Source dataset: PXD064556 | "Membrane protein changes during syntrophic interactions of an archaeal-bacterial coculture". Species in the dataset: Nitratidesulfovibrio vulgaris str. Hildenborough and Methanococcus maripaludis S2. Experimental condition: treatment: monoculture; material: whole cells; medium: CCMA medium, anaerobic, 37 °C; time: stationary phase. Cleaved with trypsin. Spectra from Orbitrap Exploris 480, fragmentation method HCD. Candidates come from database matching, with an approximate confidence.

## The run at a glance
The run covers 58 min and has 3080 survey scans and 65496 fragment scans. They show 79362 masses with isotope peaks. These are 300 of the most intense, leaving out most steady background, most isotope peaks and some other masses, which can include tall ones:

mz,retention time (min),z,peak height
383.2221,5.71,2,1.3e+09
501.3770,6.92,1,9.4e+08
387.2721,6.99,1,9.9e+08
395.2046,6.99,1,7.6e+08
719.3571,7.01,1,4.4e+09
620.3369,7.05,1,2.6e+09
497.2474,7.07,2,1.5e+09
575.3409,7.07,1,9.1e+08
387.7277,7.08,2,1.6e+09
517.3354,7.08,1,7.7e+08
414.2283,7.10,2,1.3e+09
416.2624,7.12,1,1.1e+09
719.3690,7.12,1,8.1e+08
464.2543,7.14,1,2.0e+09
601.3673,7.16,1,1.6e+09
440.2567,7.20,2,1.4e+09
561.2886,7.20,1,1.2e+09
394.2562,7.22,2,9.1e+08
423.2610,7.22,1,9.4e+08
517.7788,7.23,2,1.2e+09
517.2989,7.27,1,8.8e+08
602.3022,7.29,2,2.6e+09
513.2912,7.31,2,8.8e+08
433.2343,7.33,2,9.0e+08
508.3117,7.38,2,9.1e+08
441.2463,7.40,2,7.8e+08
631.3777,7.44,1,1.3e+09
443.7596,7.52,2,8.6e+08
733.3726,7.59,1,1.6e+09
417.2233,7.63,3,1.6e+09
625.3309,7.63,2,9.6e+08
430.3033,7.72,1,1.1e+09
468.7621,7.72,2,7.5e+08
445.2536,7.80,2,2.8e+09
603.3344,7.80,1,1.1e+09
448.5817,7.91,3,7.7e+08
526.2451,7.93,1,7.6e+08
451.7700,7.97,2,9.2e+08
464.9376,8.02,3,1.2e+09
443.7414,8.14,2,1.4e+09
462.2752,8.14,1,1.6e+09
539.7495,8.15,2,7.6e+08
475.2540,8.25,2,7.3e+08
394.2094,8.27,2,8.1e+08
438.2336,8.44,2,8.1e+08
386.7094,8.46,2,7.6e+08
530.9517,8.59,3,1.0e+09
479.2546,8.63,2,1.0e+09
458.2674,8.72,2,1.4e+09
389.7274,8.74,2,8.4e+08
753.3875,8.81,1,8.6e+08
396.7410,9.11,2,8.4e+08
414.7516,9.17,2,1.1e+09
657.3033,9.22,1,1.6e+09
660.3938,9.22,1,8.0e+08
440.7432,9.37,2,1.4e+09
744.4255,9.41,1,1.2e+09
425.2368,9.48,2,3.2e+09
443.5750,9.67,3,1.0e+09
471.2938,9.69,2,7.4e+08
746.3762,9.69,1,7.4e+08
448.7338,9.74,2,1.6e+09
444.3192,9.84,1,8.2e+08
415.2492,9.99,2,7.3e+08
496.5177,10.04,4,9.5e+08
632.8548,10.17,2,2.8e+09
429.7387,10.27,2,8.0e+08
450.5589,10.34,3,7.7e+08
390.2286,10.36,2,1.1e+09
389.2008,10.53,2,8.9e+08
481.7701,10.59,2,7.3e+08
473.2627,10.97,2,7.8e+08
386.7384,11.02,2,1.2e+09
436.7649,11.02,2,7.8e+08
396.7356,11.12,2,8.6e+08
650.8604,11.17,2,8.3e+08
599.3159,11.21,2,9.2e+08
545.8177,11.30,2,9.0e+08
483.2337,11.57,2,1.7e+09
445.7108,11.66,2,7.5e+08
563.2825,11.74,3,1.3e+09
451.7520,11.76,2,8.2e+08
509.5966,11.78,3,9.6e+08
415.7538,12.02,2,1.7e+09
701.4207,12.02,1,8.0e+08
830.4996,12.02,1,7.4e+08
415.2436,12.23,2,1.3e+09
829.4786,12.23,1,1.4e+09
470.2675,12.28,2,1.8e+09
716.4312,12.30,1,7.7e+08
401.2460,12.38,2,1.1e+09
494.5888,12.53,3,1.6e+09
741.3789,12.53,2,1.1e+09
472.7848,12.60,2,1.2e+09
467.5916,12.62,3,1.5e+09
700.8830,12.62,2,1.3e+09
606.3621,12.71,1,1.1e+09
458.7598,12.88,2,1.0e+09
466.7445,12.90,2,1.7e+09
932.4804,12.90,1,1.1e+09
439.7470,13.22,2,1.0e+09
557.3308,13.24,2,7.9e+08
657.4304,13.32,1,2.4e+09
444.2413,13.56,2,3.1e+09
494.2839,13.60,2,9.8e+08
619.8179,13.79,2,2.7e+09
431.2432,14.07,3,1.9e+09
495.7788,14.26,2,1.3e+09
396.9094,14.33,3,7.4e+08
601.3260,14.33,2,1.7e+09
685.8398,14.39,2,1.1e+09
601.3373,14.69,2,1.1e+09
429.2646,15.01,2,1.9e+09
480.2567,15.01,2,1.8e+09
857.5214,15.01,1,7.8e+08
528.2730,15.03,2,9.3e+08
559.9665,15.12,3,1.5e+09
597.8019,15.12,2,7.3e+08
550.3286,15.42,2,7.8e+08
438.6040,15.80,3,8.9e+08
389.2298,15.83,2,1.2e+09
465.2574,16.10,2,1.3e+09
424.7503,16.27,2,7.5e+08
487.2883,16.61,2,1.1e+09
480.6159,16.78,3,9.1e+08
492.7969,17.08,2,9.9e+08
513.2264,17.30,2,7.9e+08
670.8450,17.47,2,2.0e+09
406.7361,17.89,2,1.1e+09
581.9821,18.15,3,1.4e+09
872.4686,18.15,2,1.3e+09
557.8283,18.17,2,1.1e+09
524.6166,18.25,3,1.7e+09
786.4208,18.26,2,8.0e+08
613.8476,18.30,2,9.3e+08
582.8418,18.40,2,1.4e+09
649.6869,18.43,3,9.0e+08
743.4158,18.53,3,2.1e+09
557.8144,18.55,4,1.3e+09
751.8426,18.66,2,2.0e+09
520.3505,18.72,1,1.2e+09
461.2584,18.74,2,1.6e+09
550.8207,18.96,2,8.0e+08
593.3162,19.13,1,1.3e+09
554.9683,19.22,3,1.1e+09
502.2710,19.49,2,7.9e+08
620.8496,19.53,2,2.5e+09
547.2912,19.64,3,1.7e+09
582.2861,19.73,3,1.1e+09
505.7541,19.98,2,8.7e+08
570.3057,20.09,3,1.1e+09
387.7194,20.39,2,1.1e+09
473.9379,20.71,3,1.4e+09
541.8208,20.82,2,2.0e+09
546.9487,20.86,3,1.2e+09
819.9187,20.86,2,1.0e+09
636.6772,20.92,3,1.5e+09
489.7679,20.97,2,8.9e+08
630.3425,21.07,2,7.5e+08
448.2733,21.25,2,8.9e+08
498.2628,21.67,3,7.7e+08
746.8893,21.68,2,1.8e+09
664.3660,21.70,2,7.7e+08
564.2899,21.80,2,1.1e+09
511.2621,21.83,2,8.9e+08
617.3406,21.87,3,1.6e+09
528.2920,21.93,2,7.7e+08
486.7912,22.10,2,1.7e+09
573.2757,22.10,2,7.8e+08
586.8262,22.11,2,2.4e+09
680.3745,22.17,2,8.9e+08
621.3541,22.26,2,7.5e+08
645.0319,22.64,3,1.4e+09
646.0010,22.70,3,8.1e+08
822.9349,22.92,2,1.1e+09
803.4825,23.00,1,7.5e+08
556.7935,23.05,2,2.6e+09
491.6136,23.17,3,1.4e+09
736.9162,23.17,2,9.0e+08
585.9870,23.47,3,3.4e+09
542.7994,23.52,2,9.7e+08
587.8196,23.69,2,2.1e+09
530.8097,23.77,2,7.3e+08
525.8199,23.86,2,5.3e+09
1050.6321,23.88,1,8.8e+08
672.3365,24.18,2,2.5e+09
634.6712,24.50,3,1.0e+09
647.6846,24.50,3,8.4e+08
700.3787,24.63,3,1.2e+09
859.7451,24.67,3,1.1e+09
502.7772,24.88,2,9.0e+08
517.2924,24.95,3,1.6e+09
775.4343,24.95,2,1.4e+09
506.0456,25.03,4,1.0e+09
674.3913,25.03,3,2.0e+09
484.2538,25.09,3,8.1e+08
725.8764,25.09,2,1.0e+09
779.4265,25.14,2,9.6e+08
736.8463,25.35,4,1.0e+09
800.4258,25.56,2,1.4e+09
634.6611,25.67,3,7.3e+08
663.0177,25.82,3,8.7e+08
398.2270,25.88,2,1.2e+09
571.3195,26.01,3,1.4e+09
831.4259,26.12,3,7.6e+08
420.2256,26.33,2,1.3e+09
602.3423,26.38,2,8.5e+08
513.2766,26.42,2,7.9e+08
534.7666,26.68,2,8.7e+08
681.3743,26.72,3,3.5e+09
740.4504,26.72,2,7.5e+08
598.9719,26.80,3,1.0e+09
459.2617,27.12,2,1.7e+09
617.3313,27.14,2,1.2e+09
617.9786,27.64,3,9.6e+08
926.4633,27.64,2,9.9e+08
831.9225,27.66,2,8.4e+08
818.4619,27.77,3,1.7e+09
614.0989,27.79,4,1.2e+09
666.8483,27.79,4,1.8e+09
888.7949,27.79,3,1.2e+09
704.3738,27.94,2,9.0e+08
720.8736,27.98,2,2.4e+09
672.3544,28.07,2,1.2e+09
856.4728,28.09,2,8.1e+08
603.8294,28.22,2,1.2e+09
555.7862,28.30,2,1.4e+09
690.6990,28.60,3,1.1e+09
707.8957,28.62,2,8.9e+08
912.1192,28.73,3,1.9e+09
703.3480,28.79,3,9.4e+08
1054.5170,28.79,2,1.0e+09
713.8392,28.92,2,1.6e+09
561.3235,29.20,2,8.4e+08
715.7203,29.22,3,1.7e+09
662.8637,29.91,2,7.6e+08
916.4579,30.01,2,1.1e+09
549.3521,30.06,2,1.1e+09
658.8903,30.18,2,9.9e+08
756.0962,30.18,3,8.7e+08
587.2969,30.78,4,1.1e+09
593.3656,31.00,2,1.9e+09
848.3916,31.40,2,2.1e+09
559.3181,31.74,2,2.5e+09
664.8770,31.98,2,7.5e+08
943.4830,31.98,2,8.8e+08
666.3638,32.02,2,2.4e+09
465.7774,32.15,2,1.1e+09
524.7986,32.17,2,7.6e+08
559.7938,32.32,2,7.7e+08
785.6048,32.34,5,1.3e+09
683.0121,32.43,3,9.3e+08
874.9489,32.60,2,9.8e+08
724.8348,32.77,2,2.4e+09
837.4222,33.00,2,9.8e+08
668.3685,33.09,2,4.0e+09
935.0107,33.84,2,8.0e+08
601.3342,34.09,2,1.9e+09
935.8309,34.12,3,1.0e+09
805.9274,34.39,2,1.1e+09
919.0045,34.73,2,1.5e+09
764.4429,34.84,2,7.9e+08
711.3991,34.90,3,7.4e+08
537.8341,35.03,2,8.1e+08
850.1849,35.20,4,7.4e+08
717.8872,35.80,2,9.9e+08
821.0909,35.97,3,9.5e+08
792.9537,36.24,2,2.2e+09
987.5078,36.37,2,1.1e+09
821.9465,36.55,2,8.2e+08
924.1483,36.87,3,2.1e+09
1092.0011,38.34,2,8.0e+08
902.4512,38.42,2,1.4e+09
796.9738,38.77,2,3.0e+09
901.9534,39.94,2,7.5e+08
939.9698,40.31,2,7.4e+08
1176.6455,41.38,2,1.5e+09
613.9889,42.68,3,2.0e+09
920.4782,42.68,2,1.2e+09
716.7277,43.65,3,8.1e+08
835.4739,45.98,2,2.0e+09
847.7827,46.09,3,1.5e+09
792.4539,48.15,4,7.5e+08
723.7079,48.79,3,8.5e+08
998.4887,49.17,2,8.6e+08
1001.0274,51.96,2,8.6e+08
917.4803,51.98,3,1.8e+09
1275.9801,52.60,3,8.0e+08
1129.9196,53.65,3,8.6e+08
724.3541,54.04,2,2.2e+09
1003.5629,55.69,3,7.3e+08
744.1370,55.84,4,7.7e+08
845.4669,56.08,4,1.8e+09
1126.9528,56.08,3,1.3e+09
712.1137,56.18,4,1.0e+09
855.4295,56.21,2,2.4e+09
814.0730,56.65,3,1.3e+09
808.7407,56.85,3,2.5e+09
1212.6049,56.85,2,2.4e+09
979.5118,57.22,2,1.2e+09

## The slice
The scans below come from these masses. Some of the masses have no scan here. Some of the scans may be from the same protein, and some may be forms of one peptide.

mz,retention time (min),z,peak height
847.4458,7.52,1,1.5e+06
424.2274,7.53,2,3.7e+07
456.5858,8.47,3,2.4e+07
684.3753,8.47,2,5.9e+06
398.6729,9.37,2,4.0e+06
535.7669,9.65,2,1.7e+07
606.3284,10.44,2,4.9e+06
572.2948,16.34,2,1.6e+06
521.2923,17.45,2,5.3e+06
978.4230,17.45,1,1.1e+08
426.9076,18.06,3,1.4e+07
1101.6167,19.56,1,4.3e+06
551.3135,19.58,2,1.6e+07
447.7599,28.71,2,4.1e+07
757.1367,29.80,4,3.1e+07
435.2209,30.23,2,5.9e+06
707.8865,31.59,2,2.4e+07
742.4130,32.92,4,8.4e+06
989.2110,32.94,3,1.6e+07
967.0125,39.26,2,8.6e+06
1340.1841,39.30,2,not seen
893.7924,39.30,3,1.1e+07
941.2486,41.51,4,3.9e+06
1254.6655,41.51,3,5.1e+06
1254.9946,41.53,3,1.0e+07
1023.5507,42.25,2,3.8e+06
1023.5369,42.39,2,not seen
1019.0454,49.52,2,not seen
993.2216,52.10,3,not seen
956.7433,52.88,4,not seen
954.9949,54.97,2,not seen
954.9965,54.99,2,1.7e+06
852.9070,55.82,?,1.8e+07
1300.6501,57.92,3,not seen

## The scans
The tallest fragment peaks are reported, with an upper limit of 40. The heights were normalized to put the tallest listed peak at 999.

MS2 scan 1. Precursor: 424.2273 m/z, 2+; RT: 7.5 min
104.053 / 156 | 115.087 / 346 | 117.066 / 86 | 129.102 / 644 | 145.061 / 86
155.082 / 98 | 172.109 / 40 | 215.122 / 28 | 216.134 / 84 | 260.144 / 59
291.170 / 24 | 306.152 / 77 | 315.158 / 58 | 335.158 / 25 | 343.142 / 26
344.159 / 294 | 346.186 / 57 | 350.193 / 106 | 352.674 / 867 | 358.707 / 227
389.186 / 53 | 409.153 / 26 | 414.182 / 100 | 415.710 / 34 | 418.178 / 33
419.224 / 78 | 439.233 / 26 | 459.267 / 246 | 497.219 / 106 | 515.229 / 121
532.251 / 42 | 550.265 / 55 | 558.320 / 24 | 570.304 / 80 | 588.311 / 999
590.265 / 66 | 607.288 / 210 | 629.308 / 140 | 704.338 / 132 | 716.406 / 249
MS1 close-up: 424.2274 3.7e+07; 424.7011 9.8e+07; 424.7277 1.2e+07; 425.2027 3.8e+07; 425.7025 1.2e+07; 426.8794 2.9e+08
Peak identities: 346.186 y3+ +NGR; 459.267 y4+ +L; 588.311 y5+ +E; 716.406 y6+ +K; 358.707 y6++; 260.144 b2+ +MK; 389.186 b3+ +E; 570.304 y5-H2O+; 350.193 y6-NH3++; 415.710 prec-NH3++; 104.053 immonium M
Peptide: MKELNGR - 99%
From: Phosphomevalonate dehydratase small subunit (MMP0902, Q6LYT5)

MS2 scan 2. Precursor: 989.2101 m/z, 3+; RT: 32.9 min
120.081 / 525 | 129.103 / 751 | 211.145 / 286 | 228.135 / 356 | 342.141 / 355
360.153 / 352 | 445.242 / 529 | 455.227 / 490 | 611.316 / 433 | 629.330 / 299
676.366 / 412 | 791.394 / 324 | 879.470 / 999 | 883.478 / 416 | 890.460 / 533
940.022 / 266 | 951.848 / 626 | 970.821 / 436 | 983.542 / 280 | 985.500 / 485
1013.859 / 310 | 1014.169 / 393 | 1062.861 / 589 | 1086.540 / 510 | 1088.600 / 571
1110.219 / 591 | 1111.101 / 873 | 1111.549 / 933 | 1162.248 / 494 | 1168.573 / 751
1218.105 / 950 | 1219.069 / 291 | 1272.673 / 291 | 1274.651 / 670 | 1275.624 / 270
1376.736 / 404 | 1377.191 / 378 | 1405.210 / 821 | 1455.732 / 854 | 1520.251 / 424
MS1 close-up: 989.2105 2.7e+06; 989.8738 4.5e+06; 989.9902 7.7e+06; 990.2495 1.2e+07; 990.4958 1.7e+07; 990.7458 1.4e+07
Peak identities: 676.366 y7+; 791.394 y8+ +D; 890.460 y9+ +V; 1088.600 y11+ +VV; 211.145 b2+ +IP; 129.103 y1-H2O+; 983.542 prec-NH3+++
Peptide: IPLVDKVNIDEIKDGDIVVVDGNTGTVK - 60%
From: Phosphomevalonate dehydratase small subunit (MMP0902, Q6LYT5), if the peptide is right

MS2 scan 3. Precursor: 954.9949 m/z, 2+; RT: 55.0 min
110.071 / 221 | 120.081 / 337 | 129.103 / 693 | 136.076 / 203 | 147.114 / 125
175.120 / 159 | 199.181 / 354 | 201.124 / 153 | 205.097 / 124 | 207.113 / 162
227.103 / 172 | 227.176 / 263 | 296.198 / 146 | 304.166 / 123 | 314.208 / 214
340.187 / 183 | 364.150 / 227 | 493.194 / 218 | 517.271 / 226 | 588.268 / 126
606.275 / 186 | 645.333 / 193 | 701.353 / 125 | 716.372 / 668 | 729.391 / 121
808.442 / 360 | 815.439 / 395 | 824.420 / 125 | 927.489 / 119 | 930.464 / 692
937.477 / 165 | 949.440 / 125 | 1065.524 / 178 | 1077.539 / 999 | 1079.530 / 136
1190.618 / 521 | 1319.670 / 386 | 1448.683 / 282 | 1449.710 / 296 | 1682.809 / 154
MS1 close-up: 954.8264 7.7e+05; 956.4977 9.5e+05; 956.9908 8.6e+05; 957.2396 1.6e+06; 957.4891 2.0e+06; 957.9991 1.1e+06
Peak identities: 175.120 y1+ +R; 517.271 y4+ +NID; 645.333 y5+ +Q; 716.372 y6+ +A; 815.439 y7+ +V; 930.464 y8+ +D; 1077.539 y9+ +F; 1190.618 y10+ +L; 1319.670 y11+ +E; 1682.809 y14+ +SFE; 227.176 b2+ +LL; 314.208 b3+ +S; 296.198 b3-H2O+; 701.353 b6-H2O+; 199.181 a2+; 201.124 int. LS; 364.150 int. SFE; 493.194 int. SFEE; 120.081 immonium F
Peptide: LLSFEELFDVAQNIDR - 99%
From: tRNA-splicing endonuclease (endA, Q6LY59)

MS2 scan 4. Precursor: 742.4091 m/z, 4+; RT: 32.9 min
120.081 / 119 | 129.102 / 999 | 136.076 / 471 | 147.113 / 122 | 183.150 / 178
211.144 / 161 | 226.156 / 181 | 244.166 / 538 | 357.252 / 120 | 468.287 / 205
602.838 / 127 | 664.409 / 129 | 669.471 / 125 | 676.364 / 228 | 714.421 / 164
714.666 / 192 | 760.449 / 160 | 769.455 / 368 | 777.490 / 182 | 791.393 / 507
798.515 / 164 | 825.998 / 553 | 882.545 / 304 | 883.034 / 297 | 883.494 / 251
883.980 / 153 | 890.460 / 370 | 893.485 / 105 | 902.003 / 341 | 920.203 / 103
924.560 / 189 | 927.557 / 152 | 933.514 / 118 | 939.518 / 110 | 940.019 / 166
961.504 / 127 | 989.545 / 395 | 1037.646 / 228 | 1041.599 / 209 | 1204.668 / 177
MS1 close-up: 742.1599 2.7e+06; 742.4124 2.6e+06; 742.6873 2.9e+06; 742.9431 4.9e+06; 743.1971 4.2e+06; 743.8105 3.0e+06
Peak identities: 147.113 y1+ +K; 676.364 y7+; 791.393 y8+ +D; 890.460 y9+ +V; 211.144 b2+ +IP; 939.518 b17++; 129.102 y1-H2O+; 183.150 a2+; 940.019 b17++ 13C
Peptide: IPLVDKVNIDEIKDGDIVVVDGNTGTVK as its M+1 isotope - 75%; IPLVDKVN(deam)IDEIKDGDIVVVDGNTGTVK - 10%
The 1 Da shift has two readings: isotope or deamidation.
From: Phosphomevalonate dehydratase small subunit (MMP0902, Q6LYT5)

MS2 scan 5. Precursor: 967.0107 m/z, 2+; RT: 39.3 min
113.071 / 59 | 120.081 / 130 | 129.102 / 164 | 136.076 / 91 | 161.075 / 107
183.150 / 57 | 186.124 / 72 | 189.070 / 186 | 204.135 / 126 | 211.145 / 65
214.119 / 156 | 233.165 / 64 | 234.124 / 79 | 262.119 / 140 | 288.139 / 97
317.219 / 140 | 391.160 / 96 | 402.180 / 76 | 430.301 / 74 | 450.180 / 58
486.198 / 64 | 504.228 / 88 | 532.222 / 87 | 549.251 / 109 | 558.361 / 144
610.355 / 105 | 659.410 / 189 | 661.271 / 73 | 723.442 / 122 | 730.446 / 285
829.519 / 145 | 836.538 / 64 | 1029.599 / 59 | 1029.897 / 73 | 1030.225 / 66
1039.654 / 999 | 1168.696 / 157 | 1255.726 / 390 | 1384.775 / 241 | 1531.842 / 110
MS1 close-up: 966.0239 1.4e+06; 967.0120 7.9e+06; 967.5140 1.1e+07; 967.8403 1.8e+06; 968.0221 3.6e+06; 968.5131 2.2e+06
Peak identities: 204.135 y2+ +GK; 317.219 y3+ +L; 430.301 y4+ +I; 558.361 y6+ +GA; 659.410 y7+ +T; 730.446 y8+ +A; 829.519 y9+ +V; 1039.654 y11+ +PI; 1168.696 y12+ +E; 1255.726 y13+ +S; 1384.775 y14+ +E; 1531.842 y15+ +F; 189.070 b2+ +GM; 288.139 b3+ +V; 402.180 b4+ +N; 549.251 b5+ +F; 129.102 y1-H2O+; 186.124 y2-H2O+; 532.222 b5-NH3+; 661.271 b6-NH3+; 161.075 a2+; 183.150 int. PI-CO; 211.145 int. PI; 214.119 int. VN; 234.124 int. NF-CO; 262.119 int. NF; 391.160 int. NFE; 120.081 immonium F
Peptide: GMVNFESEPIVATGAILGK - 99%
From: Phosphomevalonate dehydratase small subunit (MMP0902, Q6LYT5)

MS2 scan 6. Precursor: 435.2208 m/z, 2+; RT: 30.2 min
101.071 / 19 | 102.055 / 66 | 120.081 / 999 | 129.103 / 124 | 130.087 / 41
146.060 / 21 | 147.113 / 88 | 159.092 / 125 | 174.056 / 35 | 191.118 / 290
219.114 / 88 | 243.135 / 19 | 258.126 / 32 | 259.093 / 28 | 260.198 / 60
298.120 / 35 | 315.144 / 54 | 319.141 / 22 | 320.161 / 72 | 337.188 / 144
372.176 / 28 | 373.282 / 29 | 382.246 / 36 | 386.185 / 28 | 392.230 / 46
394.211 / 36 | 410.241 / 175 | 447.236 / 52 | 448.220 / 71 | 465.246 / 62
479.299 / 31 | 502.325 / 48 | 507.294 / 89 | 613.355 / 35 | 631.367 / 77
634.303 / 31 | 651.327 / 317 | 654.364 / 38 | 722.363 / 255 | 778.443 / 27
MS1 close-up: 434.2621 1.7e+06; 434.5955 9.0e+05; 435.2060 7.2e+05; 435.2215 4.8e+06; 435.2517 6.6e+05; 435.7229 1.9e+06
Peak identities: no ion series assigned
Peptide: no peptide assigned

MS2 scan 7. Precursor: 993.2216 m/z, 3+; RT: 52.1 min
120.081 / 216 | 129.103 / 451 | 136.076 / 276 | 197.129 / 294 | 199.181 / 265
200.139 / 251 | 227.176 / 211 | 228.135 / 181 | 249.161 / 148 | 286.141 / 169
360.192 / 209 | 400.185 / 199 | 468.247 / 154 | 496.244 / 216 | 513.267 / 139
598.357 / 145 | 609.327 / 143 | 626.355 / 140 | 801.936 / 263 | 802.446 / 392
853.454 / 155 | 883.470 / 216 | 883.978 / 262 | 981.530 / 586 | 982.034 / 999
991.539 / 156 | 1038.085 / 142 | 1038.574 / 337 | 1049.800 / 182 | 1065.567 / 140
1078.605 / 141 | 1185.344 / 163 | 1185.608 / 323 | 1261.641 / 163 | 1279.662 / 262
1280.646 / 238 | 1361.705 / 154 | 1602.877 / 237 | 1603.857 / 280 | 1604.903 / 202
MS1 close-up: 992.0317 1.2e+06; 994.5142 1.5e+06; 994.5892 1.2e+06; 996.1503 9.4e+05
Peak identities: 1279.662 y11+; 1602.877 y14+ +PLI; 801.936 y14++; 883.470 y15++ +Y; 981.530 y17++ +PV; 1038.085 y18++ +I; 227.176 b2+ +LL; 513.267 b5+ +DGN; 626.355 b6+ +L; 129.103 y1-H2O+; 1261.641 y11-H2O+; 496.244 b5-NH3+; 609.327 b6-NH3+; 199.181 a2+; 598.357 a6+; 286.141 int. LDG; 360.192 int. PVY; 400.185 int. LDGN; 120.081 immonium F; 136.076 immonium Y; 883.978 y15++ 13C; 982.034 y17++ 13C
Peptide: LLDGNLLYIPVYPLISENAIKDDFIK as its M+1 isotope - 90%
From: Flagella accessory protein H (flaH, Q6LWN5)

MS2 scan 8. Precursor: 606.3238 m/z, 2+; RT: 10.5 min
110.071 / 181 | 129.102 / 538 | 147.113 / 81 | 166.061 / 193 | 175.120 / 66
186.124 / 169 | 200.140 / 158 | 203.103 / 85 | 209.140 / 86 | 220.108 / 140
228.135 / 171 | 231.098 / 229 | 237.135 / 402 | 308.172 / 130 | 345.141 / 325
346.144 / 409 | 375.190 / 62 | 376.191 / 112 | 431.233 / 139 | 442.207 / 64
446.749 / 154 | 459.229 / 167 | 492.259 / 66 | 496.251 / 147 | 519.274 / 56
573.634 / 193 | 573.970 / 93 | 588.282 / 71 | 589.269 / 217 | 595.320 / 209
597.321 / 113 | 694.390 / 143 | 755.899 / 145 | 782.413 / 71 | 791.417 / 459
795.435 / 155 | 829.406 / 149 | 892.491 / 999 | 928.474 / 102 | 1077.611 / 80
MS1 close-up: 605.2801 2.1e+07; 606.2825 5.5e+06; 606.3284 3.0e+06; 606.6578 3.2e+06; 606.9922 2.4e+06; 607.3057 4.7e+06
Peak identities: 147.113 y1+ +K; 829.406 b7+; 928.474 b8+ +V; 129.102 y1-H2O+; 376.191 y6-H2O++; 597.321 prec-H2O++; 110.071 immonium H
Peptide: IELSRDDVHK - 55%
From: Flagella accessory protein H (flaH, Q6LWN5), if the peptide is right
Looks chimeric with: VHASSGTTGKPTVVGYTR [z=3] - 175.120 y1+; 237.135 b2+; 308.172 b3+; 496.251 y4+; 595.320 y5+; 694.390 y6+; 795.435 y7+; 892.491 y8+; 1077.611 y10+

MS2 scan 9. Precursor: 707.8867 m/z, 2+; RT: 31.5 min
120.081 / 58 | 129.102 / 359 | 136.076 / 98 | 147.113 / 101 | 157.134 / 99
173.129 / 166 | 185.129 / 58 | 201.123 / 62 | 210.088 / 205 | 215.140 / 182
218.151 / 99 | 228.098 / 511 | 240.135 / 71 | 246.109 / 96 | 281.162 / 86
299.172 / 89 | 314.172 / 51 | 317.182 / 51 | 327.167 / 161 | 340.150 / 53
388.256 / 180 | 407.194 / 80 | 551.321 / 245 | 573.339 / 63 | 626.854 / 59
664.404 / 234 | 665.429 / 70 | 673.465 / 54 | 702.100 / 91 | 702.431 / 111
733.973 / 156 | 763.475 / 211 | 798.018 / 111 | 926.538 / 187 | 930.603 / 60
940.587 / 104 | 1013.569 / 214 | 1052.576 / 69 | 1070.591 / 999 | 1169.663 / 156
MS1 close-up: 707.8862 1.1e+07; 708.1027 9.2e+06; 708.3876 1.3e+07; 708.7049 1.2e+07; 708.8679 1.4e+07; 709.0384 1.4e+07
Peak identities: 147.113 y1+ +K; 218.151 y2+ +A; 388.256 y4+ +GL; 551.321 y5+ +Y; 664.404 y6+ +I; 763.475 y7+ +V; 926.538 y8+ +Y; 1013.569 y9+ +S; 1070.591 y10+ +G; 1169.663 y11+ +V; 246.109 b3+ +GST; 129.102 y1-H2O+; 201.123 y2-NH3+; 1052.576 y10-H2O+; 626.854 y12-H2O++; 228.098 b3-H2O+; 327.167 b4-H2O+; 157.134 int. LA-CO; 185.129 int. LA; 407.194 int. VGSY; 136.076 immonium Y
Peptide: GSTVGSYVIYGLAK - 99%
From: Phosphomevalonate dehydratase small subunit (MMP0902, Q6LYT5)

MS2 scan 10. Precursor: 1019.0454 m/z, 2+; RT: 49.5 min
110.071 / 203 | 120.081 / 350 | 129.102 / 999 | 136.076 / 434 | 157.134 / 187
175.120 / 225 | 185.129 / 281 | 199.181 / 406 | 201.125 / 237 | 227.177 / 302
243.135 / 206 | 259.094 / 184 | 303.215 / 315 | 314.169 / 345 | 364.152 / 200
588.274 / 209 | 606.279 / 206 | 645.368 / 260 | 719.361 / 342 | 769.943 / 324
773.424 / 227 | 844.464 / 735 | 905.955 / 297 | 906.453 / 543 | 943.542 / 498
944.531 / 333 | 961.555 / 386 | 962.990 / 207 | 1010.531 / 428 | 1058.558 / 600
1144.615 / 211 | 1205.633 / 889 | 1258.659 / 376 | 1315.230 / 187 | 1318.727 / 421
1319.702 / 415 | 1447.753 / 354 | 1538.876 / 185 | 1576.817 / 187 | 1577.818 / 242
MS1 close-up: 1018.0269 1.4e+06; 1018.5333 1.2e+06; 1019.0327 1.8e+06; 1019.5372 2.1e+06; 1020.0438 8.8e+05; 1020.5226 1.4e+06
Relative to scan 3, this peptide measures about 128.10 Da heavier. Recurring here: that scan's b2+. Moved by the same mass: scan 3's y1+ to 303.215 (y2+ here), y4+ to 645.368 (y5+ here), y5+ to 773.424 (y6+ here), y6+ to 844.464 (y7+ here), y7+ to 943.542 (y8+ here).
Peak identities: 303.215 y2+ +RK; 645.368 y5+ +NID; 773.424 y6+ +Q; 844.464 y7+ +A; 943.542 y8+ +V; 1058.558 y9+ +D; 1205.633 y10+ +F; 1318.727 y11+ +L; 1447.753 y12+ +E; 1576.817 y13+ +E; 905.955 y15++ +SF; 227.177 b2+ +LL; 719.361 b6+; 129.102 y1-H2O+; 199.181 a2+; 1010.531 prec-NH3++; 201.125 int. LS; 243.135 int. EL; 259.094 int. EE; 364.152 int. SFE; 120.081 immonium F; 906.453 y15++ 13C; 1577.818 y13+ 13C
Peptide: LLSFEELFDVAQNIDRK - 99%
From: tRNA-splicing endonuclease (endA, Q6LY59)

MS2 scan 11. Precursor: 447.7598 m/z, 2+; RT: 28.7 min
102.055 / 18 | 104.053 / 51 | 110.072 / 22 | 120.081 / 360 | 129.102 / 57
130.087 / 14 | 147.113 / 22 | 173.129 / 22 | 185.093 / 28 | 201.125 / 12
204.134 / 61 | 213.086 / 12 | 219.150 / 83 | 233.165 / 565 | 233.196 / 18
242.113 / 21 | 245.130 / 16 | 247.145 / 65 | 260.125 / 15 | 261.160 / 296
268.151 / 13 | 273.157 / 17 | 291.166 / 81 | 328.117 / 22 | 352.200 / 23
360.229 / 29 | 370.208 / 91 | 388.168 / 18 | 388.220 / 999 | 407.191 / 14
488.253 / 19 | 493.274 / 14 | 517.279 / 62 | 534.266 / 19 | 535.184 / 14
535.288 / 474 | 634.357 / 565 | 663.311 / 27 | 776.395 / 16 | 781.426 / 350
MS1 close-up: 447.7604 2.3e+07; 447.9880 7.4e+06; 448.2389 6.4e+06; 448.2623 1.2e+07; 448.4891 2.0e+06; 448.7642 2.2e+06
Peak identities: 147.113 y1+ +K; 204.134 y2+ +G; 291.166 y3+ +S; 388.220 y4+ +P; 535.288 y5+ +F; 268.151 y5++; 634.357 y6+ +V; 781.426 y7+ +F; 261.160 b2+ +IF; 360.229 b3+ +V; 129.102 y1-H2O+; 130.087 y1-NH3+; 273.157 y3-H2O+; 370.208 y4-H2O+; 517.279 y5-H2O+; 233.165 a2+; 185.093 int. PS; 219.150 int. FV-CO; 242.113 int. PSG; 245.130 int. FP; 247.145 int. FV; 120.081 immonium F
Peptide: IFVFPSGK - 99%
From: Phosphomevalonate dehydratase small subunit (MMP0902, Q6LYT5)

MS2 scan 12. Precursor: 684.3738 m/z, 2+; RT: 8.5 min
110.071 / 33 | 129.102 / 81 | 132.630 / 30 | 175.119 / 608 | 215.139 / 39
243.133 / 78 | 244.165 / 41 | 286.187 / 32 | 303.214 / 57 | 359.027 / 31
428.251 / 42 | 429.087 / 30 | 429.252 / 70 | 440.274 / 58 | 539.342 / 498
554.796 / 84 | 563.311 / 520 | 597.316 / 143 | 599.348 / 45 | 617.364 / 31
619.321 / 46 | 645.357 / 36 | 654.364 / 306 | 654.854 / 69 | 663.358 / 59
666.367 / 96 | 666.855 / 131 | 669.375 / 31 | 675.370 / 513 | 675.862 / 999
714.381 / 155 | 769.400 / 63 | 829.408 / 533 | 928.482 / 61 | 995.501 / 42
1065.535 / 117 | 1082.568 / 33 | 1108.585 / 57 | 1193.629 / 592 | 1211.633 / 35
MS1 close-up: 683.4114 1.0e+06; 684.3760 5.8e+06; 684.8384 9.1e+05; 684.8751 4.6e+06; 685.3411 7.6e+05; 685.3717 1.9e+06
Peak identities: 175.119 y1+ +R; 303.214 y2+ +K; 440.274 y3+ +H; 539.342 y4+ +V; 654.364 y5+ +D; 769.400 y6+ +D; 563.311 y9++ +LSR; 243.133 b2+ +IE; 599.348 b5+ +LSR; 714.381 b6+ +D; 829.408 b7+ +D; 928.482 b8+ +V; 1065.535 b9+ +H; 1193.629 b10+ +K; 597.316 b10++; 286.187 y2-NH3+; 995.501 y8-NH3+; 1108.585 y9-NH3+; 554.796 y9-NH3++; 619.321 y10-NH3++; 215.139 a2+; 675.370 prec-H2O++; 675.862 prec-NH3++; 110.071 immonium H
Peptide: IELSRDDVHKR - 99%
From: Flagella accessory protein H (flaH, Q6LWN5)

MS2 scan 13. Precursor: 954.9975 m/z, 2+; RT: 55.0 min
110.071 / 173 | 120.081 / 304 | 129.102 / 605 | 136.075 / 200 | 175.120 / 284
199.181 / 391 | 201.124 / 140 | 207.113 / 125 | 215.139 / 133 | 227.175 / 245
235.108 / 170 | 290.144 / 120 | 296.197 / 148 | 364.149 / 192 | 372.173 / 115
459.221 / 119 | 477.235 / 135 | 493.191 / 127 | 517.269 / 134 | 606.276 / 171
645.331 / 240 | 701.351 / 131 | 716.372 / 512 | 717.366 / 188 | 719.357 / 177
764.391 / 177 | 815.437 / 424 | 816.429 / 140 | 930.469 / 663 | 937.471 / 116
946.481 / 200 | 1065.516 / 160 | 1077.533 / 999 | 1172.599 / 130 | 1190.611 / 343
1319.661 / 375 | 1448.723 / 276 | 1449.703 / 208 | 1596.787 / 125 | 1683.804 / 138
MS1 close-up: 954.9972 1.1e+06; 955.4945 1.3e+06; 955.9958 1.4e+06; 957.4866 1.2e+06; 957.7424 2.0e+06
Same precursor as scan 3 and at about the same time. Recurring here: that scan's y4+, y5+, y6+, y7+, y8+, y9+, y10+ and y11+.
Peak identities: 175.120 y1+ +R; 290.144 y2+ +D; 517.269 y4+ +NI; 645.331 y5+ +Q; 716.372 y6+ +A; 815.437 y7+ +V; 930.469 y8+ +D; 1077.533 y9+ +F; 1190.611 y10+ +L; 1319.661 y11+ +E; 1448.723 y12+ +E; 227.175 b2+ +LL; 719.357 b6+; 1172.599 y10-H2O+; 296.197 b3-H2O+; 701.351 b6-H2O+; 199.181 a2+; 946.481 prec-NH3++; 201.124 int. LS; 207.113 int. SF-CO; 235.108 int. SF; 364.149 int. SFE; 477.235 int. LSFE; 493.191 int. SFEE; 120.081 immonium F
Peptide: LLSFEELFDVAQNIDR - 99%
From: tRNA-splicing endonuclease (endA, Q6LY59)

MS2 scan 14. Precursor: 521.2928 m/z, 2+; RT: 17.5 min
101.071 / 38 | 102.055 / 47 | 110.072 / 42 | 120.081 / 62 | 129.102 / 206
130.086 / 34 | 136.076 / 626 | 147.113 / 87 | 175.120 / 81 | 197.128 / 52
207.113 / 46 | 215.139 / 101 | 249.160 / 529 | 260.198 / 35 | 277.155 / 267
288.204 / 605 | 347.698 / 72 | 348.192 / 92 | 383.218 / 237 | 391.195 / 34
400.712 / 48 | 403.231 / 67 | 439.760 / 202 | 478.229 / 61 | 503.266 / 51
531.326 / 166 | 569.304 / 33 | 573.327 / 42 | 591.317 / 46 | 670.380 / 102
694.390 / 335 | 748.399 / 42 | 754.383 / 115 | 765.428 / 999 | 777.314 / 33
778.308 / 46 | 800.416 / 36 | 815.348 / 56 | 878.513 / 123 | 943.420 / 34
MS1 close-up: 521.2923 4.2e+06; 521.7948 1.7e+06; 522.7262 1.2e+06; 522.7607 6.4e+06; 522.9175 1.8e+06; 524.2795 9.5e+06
Peak identities: 175.120 y1+ +R; 288.204 y2+ +L; 403.231 y3+ +D; 531.326 y4+ +K; 694.390 y5+ +Y; 347.698 y5++; 765.428 y6+ +A; 383.218 y6++; 878.513 y7+ +L; 439.760 y7++; 277.155 b2+ +YL; 348.192 b3+ +A; 754.383 b6+ +YKD; 748.399 y6-NH3+; 249.160 a2+; 478.229 int. AYKD; 136.076 immonium Y
Peptide: YLAYKDLR - 99%
From: tRNA-splicing endonuclease (endA, Q6LY59)

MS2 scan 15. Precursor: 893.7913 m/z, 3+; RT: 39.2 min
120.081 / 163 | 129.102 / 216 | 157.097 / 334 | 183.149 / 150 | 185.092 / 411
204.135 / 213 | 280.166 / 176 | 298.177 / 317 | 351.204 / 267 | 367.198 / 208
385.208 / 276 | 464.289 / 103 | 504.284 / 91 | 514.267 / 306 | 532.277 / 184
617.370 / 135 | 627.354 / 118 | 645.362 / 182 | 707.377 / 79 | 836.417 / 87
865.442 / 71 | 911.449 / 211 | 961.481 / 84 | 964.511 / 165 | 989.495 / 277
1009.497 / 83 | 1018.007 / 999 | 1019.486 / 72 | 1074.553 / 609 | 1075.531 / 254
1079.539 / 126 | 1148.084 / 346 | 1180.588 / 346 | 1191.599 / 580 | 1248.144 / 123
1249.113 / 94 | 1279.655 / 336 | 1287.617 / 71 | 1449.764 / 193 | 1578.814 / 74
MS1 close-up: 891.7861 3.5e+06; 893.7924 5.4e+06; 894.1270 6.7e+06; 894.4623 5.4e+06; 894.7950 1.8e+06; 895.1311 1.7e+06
Peak identities: 204.135 y2+ +GK; 351.204 y3+ +F; 464.289 y4+ +L; 707.377 y6+ +NE; 836.417 y7+ +E; 964.511 y8+ +K; 1079.539 y9+ +D; 1180.588 y10+ +T; 1279.655 y11+ +V; 1449.764 y13+ +GI; 1578.814 y14+ +E; 911.449 y16++ +NE; 989.495 y18++ +GV; 1018.007 y19++ +G; 1074.553 y20++ +L; 1148.084 y21++ +F; 1191.599 y22++ +S; 1248.144 y23++ +I; 185.092 b2+ +SP; 298.177 b3+ +I; 385.208 b4+ +S; 532.277 b5+ +F; 645.362 b6+ +L; 1287.617 b13+; 129.102 y1-H2O+; 1009.497 y19-NH3++; 280.166 b3-H2O+; 367.198 b4-H2O+; 514.267 b5-H2O+; 627.354 b6-H2O+; 157.097 a2+; 504.284 a5+; 617.370 a6+; 120.081 immonium F
Peptide: SPISFLGGVNEEGIVTDKENELFGK - 99%
From: Phosphomevalonate dehydratase small subunit (MMP0902, Q6LYT5)

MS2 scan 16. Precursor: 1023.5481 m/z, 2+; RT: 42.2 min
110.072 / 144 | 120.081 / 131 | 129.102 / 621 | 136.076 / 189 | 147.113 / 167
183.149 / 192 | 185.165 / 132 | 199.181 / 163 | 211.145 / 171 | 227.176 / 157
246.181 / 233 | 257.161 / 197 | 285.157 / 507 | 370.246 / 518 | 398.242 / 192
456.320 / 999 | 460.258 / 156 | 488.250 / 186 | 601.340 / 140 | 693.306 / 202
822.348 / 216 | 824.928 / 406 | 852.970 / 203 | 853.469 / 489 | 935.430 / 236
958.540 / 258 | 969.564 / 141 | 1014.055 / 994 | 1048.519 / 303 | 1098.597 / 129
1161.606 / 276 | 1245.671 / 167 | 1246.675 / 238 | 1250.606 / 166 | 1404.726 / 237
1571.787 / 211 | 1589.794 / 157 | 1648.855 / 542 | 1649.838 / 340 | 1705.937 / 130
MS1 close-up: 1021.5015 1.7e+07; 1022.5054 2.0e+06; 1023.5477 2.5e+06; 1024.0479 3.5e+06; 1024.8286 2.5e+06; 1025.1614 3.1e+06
Peak identities: 147.113 y1+ +K; 693.306 y7+; 822.348 y8+ +E; 935.430 y9+ +I; 1048.519 y10+ +L; 1161.606 y11+ +I; 1404.726 y14+ +GSV; 1648.855 y16+ +PF; 824.928 y16++; 285.157 b4+; 398.242 b5+ +I; 129.102 y1-H2O+; 257.161 a4+; 370.246 a5+; 488.250 int. PFGSV; 601.340 int. PFGSVI; 120.081 immonium F
Peptide: LGGGIPFGSVILIEGEESSGK - 90%
From: Flagella accessory protein H (flaH, Q6LWN5)

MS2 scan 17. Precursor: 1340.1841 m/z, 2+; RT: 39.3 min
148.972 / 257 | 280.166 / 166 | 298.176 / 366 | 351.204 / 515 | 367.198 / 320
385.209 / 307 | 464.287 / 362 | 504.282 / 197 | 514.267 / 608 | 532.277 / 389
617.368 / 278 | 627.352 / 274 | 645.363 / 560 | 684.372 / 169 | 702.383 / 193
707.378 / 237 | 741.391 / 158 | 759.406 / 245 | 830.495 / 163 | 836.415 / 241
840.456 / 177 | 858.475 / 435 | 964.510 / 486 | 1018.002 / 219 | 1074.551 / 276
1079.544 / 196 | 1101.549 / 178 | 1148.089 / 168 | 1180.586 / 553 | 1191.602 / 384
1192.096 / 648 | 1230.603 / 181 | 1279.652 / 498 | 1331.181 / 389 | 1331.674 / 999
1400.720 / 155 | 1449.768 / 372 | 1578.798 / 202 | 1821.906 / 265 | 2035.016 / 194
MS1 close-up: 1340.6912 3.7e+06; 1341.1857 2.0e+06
Same neutral mass as scan 15, at another charge and at about the same time. Recurring here: scan 15's y10+, y11+, y13+, y14+, y19++, y20++, y21++ and y22++.
Peak identities: 351.204 y3+ +FGK; 464.287 y4+ +L; 707.378 y6+ +NE; 836.415 y7+ +E; 964.510 y8+ +K; 1079.544 y9+ +D; 1180.586 y10+ +T; 1279.652 y11+ +V; 1449.768 y13+ +GI; 1578.798 y14+ +E; 1821.906 y16+ +NE; 2035.016 y19+ +GGV; 1018.002 y19++; 1074.551 y20++ +L; 1148.089 y21++ +F; 1191.602 y22++ +S; 298.176 b3+ +SPI; 385.209 b4+ +S; 532.277 b5+ +F; 645.363 b6+ +L; 702.383 b7+ +G; 759.406 b8+ +G; 858.475 b9+ +V; 1101.549 b11+ +NE; 1230.603 b12+ +E; 1400.720 b14+ +GI; 280.166 b3-H2O+; 367.198 b4-H2O+; 514.267 b5-H2O+; 627.352 b6-H2O+; 684.372 b7-H2O+; 741.391 b8-H2O+; 840.456 b9-H2O+; 504.282 a5+; 617.368 a6+; 1331.181 prec-H2O++; 1331.674 prec-NH3++; 1192.096 y22++ 13C
Peptide: SPISFLGGVNEEGIVTDKENELFGK - 99%
From: Phosphomevalonate dehydratase small subunit (MMP0902, Q6LYT5)

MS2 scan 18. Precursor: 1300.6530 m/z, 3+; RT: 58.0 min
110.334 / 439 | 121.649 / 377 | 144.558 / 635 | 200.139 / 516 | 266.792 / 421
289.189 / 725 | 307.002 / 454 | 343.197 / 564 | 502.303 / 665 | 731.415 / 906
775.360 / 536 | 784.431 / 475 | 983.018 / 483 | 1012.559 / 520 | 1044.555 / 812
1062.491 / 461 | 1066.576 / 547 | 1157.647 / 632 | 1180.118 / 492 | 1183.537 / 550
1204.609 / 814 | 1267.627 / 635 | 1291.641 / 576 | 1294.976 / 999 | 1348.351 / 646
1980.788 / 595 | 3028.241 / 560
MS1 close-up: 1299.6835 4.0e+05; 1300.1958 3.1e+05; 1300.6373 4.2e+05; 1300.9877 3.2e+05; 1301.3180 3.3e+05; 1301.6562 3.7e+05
Peak identities: no ion series assigned
Peptide: no reliable match

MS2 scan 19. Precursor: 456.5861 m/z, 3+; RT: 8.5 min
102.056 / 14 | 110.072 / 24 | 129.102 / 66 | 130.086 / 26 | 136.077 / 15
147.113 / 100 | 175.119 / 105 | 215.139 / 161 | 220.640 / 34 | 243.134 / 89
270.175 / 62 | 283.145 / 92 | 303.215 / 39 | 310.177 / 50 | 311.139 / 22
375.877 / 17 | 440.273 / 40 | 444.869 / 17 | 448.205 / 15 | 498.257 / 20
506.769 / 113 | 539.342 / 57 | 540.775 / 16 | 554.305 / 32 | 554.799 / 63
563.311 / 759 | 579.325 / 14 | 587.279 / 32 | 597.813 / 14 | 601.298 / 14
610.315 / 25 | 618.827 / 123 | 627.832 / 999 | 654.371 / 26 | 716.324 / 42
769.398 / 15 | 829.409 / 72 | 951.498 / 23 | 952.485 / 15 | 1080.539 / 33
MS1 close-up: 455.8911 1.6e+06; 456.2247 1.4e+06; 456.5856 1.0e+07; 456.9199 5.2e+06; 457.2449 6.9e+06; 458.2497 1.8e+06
The same neutral mass as scan 12, in a different charge state and at about the same time. Recurring here: that scan's b7+, y1+, y2+, y3+, y4+, y5+, y6+ and y9++.
Peak identities: 175.119 y1+ +R; 303.215 y2+ +K; 440.273 y3+ +H; 220.640 y3++; 539.342 y4+ +V; 270.175 y4++; 654.371 y5+ +D; 769.398 y6+ +D; 506.769 y8++ +SR; 563.311 y9++ +L; 375.877 y9+++; 627.832 y10++ +E; 243.134 b2+ +IE; 829.409 b7+; 498.257 y8-NH3++; 554.305 y9-H2O++; 554.799 y9-NH3++; 618.827 y10-H2O++; 215.139 a2+; 102.056 immonium E; 110.072 immonium H
Peptide: IELSRDDVHKR - 99%
From: Flagella accessory protein H (flaH, Q6LWN5)

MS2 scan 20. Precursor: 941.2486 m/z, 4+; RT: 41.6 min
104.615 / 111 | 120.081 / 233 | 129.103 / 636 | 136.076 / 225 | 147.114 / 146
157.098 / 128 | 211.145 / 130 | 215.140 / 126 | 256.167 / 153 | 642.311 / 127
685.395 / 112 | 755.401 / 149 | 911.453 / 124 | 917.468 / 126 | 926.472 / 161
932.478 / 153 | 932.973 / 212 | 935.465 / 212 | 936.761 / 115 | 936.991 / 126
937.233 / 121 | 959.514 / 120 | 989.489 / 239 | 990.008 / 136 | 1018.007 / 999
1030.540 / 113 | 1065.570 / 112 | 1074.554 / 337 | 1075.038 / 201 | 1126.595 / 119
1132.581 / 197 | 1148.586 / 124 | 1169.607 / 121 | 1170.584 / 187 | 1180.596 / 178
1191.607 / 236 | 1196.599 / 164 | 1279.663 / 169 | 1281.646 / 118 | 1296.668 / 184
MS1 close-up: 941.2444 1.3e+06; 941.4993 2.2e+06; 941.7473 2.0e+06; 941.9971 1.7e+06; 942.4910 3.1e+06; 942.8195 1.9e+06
Relative to scan 17, this peptide measures about 1082.61 Da heavier. Shared peaks include that scan's y10+, y11+, y19++, y20++ and y22++.
Peak identities: 147.114 y1+ +K; 1180.596 y10+; 1279.663 y11+ +V; 911.453 y16++; 989.489 y18++ +GV; 1018.007 y19++ +G; 1074.554 y20++ +L; 1191.607 y22++ +SF; 1296.668 y24++ +PI; 1126.595 y32+++; 1169.607 y33+++ +E; 157.098 b2+ +GV; 256.167 b3+ +V; 642.311 b7+; 755.401 b8+ +I; 1148.586 b23-NH3++; 129.103 a2+; 936.991 prec-NH3++++; 211.145 int. PI; 120.081 immonium F
Peptide: GVVEGEAIISKSPISFLGGVNEEGIVTDKENELFGK - 90%
From: Phosphomevalonate dehydratase small subunit (MMP0902, Q6LYT5)

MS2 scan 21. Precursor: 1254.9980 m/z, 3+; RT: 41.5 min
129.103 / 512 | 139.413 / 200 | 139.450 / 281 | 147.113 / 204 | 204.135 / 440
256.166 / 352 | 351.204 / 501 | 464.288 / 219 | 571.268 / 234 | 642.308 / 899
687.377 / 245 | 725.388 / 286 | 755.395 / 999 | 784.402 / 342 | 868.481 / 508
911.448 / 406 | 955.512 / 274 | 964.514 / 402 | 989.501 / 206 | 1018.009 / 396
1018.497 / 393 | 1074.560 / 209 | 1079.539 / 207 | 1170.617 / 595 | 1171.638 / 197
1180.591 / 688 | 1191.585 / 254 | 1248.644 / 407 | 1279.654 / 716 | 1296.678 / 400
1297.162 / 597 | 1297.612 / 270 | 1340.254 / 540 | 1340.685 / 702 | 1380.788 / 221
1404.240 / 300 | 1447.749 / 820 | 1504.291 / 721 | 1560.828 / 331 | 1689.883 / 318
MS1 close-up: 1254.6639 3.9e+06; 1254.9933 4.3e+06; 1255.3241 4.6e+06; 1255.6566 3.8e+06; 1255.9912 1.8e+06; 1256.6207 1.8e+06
Peak identities: 147.113 y1+ +K; 204.135 y2+ +G; 351.204 y3+ +F; 464.288 y4+ +L; 964.514 y8+; 1079.539 y9+ +D; 1180.591 y10+ +T; 1279.654 y11+ +V; 725.388 y13++ +GI; 911.448 y16++ +NEE; 989.501 y18++ +GV; 1018.009 y19++ +G; 1074.560 y20++ +L; 1191.585 y22++ +SF; 1296.678 y24++ +PI; 1404.240 y26++ +KS; 1447.749 y27++ +S; 1504.291 y28++ +I; 1560.828 y29++ +I; 256.166 b3+ +GVV; 571.268 b6+ +EGE; 642.308 b7+ +A; 755.395 b8+ +I; 868.481 b9+ +I; 955.512 b10+ +S; 1380.788 b14+; 129.103 a2+; 1248.644 prec-H2O+++
Peptide: GVVEGEAIISKSPISFLGGVNEEGIVTDKENELFGK as its M+1 isotope - 99%
From: Phosphomevalonate dehydratase small subunit (MMP0902, Q6LYT5)

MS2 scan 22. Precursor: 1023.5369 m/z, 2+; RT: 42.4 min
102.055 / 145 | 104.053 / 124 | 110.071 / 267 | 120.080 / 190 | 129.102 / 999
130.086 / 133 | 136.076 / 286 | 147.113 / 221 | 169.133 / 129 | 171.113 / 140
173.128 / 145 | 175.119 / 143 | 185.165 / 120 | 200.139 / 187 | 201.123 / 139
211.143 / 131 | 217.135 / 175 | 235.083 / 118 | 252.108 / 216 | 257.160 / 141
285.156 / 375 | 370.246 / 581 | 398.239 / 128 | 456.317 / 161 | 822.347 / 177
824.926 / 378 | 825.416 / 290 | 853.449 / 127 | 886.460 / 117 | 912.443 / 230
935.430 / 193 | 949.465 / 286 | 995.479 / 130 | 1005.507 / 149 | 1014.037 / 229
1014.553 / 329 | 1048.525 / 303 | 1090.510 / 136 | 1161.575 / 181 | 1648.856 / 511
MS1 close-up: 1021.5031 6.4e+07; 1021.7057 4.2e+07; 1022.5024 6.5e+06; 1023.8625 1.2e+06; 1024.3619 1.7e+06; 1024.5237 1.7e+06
Same precursor as scan 16 and at about the same time. Shared peaks include scan 16's b4+, b5+, y1+, y8+, y9+, y10+, y16+ and y16++.
Peak identities: 147.113 y1+ +K; 822.347 y8+; 935.430 y9+ +I; 1048.525 y10+ +L; 1648.856 y16+; 824.926 y16++; 171.113 b2+ +LG; 285.156 b4+ +GG; 398.239 b5+ +I; 129.102 y1-H2O+; 130.086 y1-NH3+; 200.139 a3+; 257.160 a4+; 370.246 a5+; 102.055 immonium E; 120.080 immonium F
Peptide: LGGGIPFGSVILIEGEESSGK - 90%
From: Flagella accessory protein H (flaH, Q6LWN5)

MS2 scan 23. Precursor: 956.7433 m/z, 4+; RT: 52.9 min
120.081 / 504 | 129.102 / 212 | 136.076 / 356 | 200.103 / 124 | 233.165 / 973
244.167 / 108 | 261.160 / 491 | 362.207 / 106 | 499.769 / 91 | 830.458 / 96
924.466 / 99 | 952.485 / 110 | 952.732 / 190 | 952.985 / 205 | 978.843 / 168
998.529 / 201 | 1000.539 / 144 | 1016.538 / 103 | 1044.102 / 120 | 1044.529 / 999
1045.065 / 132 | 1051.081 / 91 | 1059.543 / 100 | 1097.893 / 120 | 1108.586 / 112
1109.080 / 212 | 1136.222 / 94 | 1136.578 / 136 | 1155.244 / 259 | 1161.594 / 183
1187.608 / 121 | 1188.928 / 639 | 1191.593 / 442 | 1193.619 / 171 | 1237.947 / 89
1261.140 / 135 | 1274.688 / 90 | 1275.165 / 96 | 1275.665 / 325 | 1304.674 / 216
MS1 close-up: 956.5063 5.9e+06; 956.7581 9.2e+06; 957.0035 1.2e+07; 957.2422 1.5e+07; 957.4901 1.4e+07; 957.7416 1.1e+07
Peak identities: no ion series assigned
Peptide: not identified

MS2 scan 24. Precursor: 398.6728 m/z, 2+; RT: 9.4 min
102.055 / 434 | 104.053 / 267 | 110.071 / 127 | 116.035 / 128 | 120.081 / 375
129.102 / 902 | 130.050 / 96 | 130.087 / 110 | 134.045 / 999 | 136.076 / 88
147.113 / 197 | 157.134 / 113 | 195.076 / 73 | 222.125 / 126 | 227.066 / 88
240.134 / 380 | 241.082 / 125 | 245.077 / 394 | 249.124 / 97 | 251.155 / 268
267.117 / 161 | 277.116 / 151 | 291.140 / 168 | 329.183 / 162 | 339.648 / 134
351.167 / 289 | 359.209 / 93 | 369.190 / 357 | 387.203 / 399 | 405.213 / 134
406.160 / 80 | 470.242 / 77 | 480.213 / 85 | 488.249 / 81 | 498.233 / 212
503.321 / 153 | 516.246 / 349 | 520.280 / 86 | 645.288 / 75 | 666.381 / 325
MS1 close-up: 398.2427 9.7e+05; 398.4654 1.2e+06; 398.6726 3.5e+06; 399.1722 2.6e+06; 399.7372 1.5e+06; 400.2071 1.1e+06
Peak identities: no ion series assigned
Peptide: none found

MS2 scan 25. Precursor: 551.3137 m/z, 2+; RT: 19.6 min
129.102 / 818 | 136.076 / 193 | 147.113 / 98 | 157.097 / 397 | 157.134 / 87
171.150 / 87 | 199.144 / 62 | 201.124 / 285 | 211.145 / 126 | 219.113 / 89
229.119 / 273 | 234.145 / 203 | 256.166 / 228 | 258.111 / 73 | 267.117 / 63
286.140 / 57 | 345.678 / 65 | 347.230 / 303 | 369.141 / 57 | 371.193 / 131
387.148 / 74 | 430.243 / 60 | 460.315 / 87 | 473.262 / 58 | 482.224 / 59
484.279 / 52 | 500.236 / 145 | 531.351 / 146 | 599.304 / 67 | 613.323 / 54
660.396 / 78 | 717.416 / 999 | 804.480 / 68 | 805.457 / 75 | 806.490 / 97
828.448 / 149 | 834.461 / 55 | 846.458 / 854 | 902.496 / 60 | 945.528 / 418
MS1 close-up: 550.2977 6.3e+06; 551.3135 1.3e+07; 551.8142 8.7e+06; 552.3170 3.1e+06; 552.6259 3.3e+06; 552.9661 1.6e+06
Compared with scan 20, this peptide measures about 2660.35 Da lighter. Recurring here: that scan's b2+, b3+ and y1+.
Peak identities: 147.113 y1+ +K; 234.145 y2+ +S; 347.230 y3+ +I; 460.315 y4+ +I; 531.351 y5+ +A; 660.396 y6+ +E; 717.416 y7+ +G; 846.458 y8+ +E; 945.528 y9+ +V; 157.097 b2+ +GV; 256.166 b3+ +V; 828.448 y8-H2O+; 129.102 a2+; 171.150 int. VV-CO; 199.144 int. VV; 201.124 int. IS; 229.119 int. VE; 258.111 int. GEA; 286.140 int. VEG; 371.193 int. GEAI
Peptide: GVVEGEAIISK - 99%
From: Phosphomevalonate dehydratase small subunit (MMP0902, Q6LYT5)

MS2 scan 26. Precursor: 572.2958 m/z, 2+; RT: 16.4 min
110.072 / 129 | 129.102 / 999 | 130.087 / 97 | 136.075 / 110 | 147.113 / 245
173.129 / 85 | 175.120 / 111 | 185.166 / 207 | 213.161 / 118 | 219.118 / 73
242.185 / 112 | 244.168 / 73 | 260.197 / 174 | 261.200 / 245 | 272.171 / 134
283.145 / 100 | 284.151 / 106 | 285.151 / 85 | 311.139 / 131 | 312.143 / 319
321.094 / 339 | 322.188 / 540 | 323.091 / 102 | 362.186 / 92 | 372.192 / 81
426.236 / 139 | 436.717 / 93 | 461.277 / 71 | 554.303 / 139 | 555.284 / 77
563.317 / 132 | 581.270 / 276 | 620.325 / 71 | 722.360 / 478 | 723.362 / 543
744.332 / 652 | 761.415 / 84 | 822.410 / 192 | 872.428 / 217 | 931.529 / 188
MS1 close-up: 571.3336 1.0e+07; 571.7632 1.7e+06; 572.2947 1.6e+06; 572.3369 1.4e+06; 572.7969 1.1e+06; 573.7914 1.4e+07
Peak identities: 175.120 y1+ +R; 322.188 y2+ +F; 581.270 y5+ +GSD; 744.332 y6+ +Y; 872.428 y7+ +K; 436.717 y7++; 563.317 b5+; 244.168 a3+; 136.075 immonium Y
Peptide: TGLKYGSDFR - 99%
From: tRNA-splicing endonuclease (endA, Q6LY59)

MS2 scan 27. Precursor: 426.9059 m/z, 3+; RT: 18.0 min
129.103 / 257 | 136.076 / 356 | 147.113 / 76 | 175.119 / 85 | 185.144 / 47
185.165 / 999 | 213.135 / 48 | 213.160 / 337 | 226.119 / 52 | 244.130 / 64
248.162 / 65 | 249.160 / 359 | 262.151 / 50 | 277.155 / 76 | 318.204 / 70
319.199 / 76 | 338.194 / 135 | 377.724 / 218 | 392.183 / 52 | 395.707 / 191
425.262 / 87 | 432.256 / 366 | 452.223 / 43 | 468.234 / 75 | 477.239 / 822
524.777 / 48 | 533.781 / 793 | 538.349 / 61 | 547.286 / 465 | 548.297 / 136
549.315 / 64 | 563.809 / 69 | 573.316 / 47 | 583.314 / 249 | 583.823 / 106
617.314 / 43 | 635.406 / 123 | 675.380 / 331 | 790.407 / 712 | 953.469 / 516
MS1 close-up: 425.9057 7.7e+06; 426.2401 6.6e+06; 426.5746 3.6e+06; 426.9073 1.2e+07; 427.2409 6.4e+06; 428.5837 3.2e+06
Peak identities: 175.119 y1+ +R; 262.151 y2+ +S; 432.256 y4+ +GI; 547.286 y5+ +D; 675.380 y6+ +K; 338.194 y6++; 790.407 y7+ +D; 395.707 y7++; 953.469 y8+ +Y; 477.239 y8++; 533.781 y9++ +I; 583.314 y10++ +V; 213.160 b2+ +IV; 468.234 y8-H2O++; 524.777 y9-H2O++; 185.165 a2+; 244.130 int. DK; 249.160 int. IY-CO; 277.155 int. IY; 392.183 int. IYD; 136.076 immonium Y
Peptide: IVIYDKDGISR - 99%
From: tRNA-splicing endonuclease (endA, Q6LY59)

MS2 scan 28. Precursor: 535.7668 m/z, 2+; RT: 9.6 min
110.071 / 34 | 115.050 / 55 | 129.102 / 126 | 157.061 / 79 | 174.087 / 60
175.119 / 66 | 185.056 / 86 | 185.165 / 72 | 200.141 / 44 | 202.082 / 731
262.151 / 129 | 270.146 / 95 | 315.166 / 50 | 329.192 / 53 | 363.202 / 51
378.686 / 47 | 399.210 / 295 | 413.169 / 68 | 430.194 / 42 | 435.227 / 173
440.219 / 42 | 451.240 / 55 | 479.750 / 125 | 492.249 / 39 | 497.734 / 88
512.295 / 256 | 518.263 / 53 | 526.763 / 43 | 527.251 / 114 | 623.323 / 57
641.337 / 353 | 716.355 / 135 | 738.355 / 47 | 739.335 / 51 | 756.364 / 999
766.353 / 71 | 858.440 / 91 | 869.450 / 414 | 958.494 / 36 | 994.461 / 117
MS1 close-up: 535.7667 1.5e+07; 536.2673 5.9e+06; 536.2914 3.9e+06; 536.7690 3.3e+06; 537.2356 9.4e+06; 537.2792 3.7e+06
Peak identities: 175.119 y1+ +R; 262.151 y2+ +S; 399.210 y3+ +H; 512.295 y4+ +I; 641.337 y5+ +E; 756.364 y6+ +D; 378.686 y6++; 869.450 y7+ +I; 435.227 y7++; 492.249 y8++ +N; 202.082 b2+ +SN; 315.166 b3+ +I; 430.194 b4+ +D; 623.323 y5-H2O+; 738.355 y6-H2O+; 739.335 y6-NH3+; 185.056 b2-NH3+; 413.169 b4-NH3+; 174.087 a2+; 526.763 prec-H2O++; 527.251 prec-NH3++; 110.071 immonium H
Peptide: SNIDEIHSR - 99%
From: tRNA-splicing endonuclease (endA, Q6LY59)

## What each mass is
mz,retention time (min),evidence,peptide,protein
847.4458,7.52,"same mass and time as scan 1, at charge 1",MKELNGR,Phosphomevalonate dehydratase small subunit (Q6LYT5)
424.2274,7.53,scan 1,MKELNGR,Phosphomevalonate dehydratase small subunit (Q6LYT5)
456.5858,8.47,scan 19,IELSRDDVHKR,flaH
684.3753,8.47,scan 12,IELSRDDVHKR,flaH
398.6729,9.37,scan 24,unknown,-
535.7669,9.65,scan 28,SNIDEIHSR,endA
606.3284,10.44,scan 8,IELSRDDVHK (uncertain),"flaH, if the peptide is right"
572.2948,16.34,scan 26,TGLKYGSDFR,endA
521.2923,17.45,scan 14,YLAYKDLR,endA
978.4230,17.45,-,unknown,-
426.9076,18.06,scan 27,IVIYDKDGISR,endA
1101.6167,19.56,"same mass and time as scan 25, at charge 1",GVVEGEAIISK,Phosphomevalonate dehydratase small subunit (Q6LYT5)
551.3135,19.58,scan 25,GVVEGEAIISK,Phosphomevalonate dehydratase small subunit (Q6LYT5)
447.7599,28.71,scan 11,IFVFPSGK,Phosphomevalonate dehydratase small subunit (Q6LYT5)
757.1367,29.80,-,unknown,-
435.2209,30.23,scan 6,unknown,-
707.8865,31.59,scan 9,GSTVGSYVIYGLAK,Phosphomevalonate dehydratase small subunit (Q6LYT5)
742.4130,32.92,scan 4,IPLVDKVNIDEIKDGDIVVVDGNTGTVK as its M+1 isotope (uncertain),Phosphomevalonate dehydratase small subunit (Q6LYT5)
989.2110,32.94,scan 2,IPLVDKVNIDEIKDGDIVVVDGNTGTVK (uncertain),"Phosphomevalonate dehydratase small subunit (Q6LYT5), if the peptide is right"
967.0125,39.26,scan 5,GMVNFESEPIVATGAILGK,Phosphomevalonate dehydratase small subunit (Q6LYT5)
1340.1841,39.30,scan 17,SPISFLGGVNEEGIVTDKENELFGK,Phosphomevalonate dehydratase small subunit (Q6LYT5)
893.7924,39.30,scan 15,SPISFLGGVNEEGIVTDKENELFGK,Phosphomevalonate dehydratase small subunit (Q6LYT5)
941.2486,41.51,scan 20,GVVEGEAIISKSPISFLGGVNEEGIVTDKENELFGK,Phosphomevalonate dehydratase small subunit (Q6LYT5)
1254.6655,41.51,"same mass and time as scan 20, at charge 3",GVVEGEAIISKSPISFLGGVNEEGIVTDKENELFGK,Phosphomevalonate dehydratase small subunit (Q6LYT5)
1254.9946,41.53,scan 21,GVVEGEAIISKSPISFLGGVNEEGIVTDKENELFGK as its M+1 isotope,Phosphomevalonate dehydratase small subunit (Q6LYT5)
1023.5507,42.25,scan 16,LGGGIPFGSVILIEGEESSGK,flaH
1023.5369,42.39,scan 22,LGGGIPFGSVILIEGEESSGK,flaH
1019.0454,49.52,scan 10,LLSFEELFDVAQNIDRK,endA
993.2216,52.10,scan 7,LLDGNLLYIPVYPLISENAIKDDFIK as its M+1 isotope,flaH
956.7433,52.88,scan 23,unknown,-
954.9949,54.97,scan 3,LLSFEELFDVAQNIDR,endA
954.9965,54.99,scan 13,LLSFEELFDVAQNIDR,endA
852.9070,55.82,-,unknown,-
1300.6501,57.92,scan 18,unknown,-

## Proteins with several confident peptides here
- Scans 1, 4, 5, 9, 11, 15, 17, 20, 21 and 25: 8 peptides of Phosphomevalonate dehydratase small subunit (MMP0902, Q6LYT5). These scans cover residues 1-7, 12-47, 53-74 and 80-126 of its 130 residues. Scan 2 may belong here too.
- Scans 3, 10, 13, 14, 26, 27 and 28: 6 peptides of tRNA-splicing endonuclease (endA, Q6LY59). These scans cover residues 18-28, 67-83, 88-95, 103-112 and 117-125 of its 177 residues.
- Scans 7, 12, 16, 19 and 22: 3 peptides of Flagella accessory protein H (flaH, Q6LWN5). These scans cover residues 6-37 and 82-107 of its 230 residues. Scan 8 may belong here too.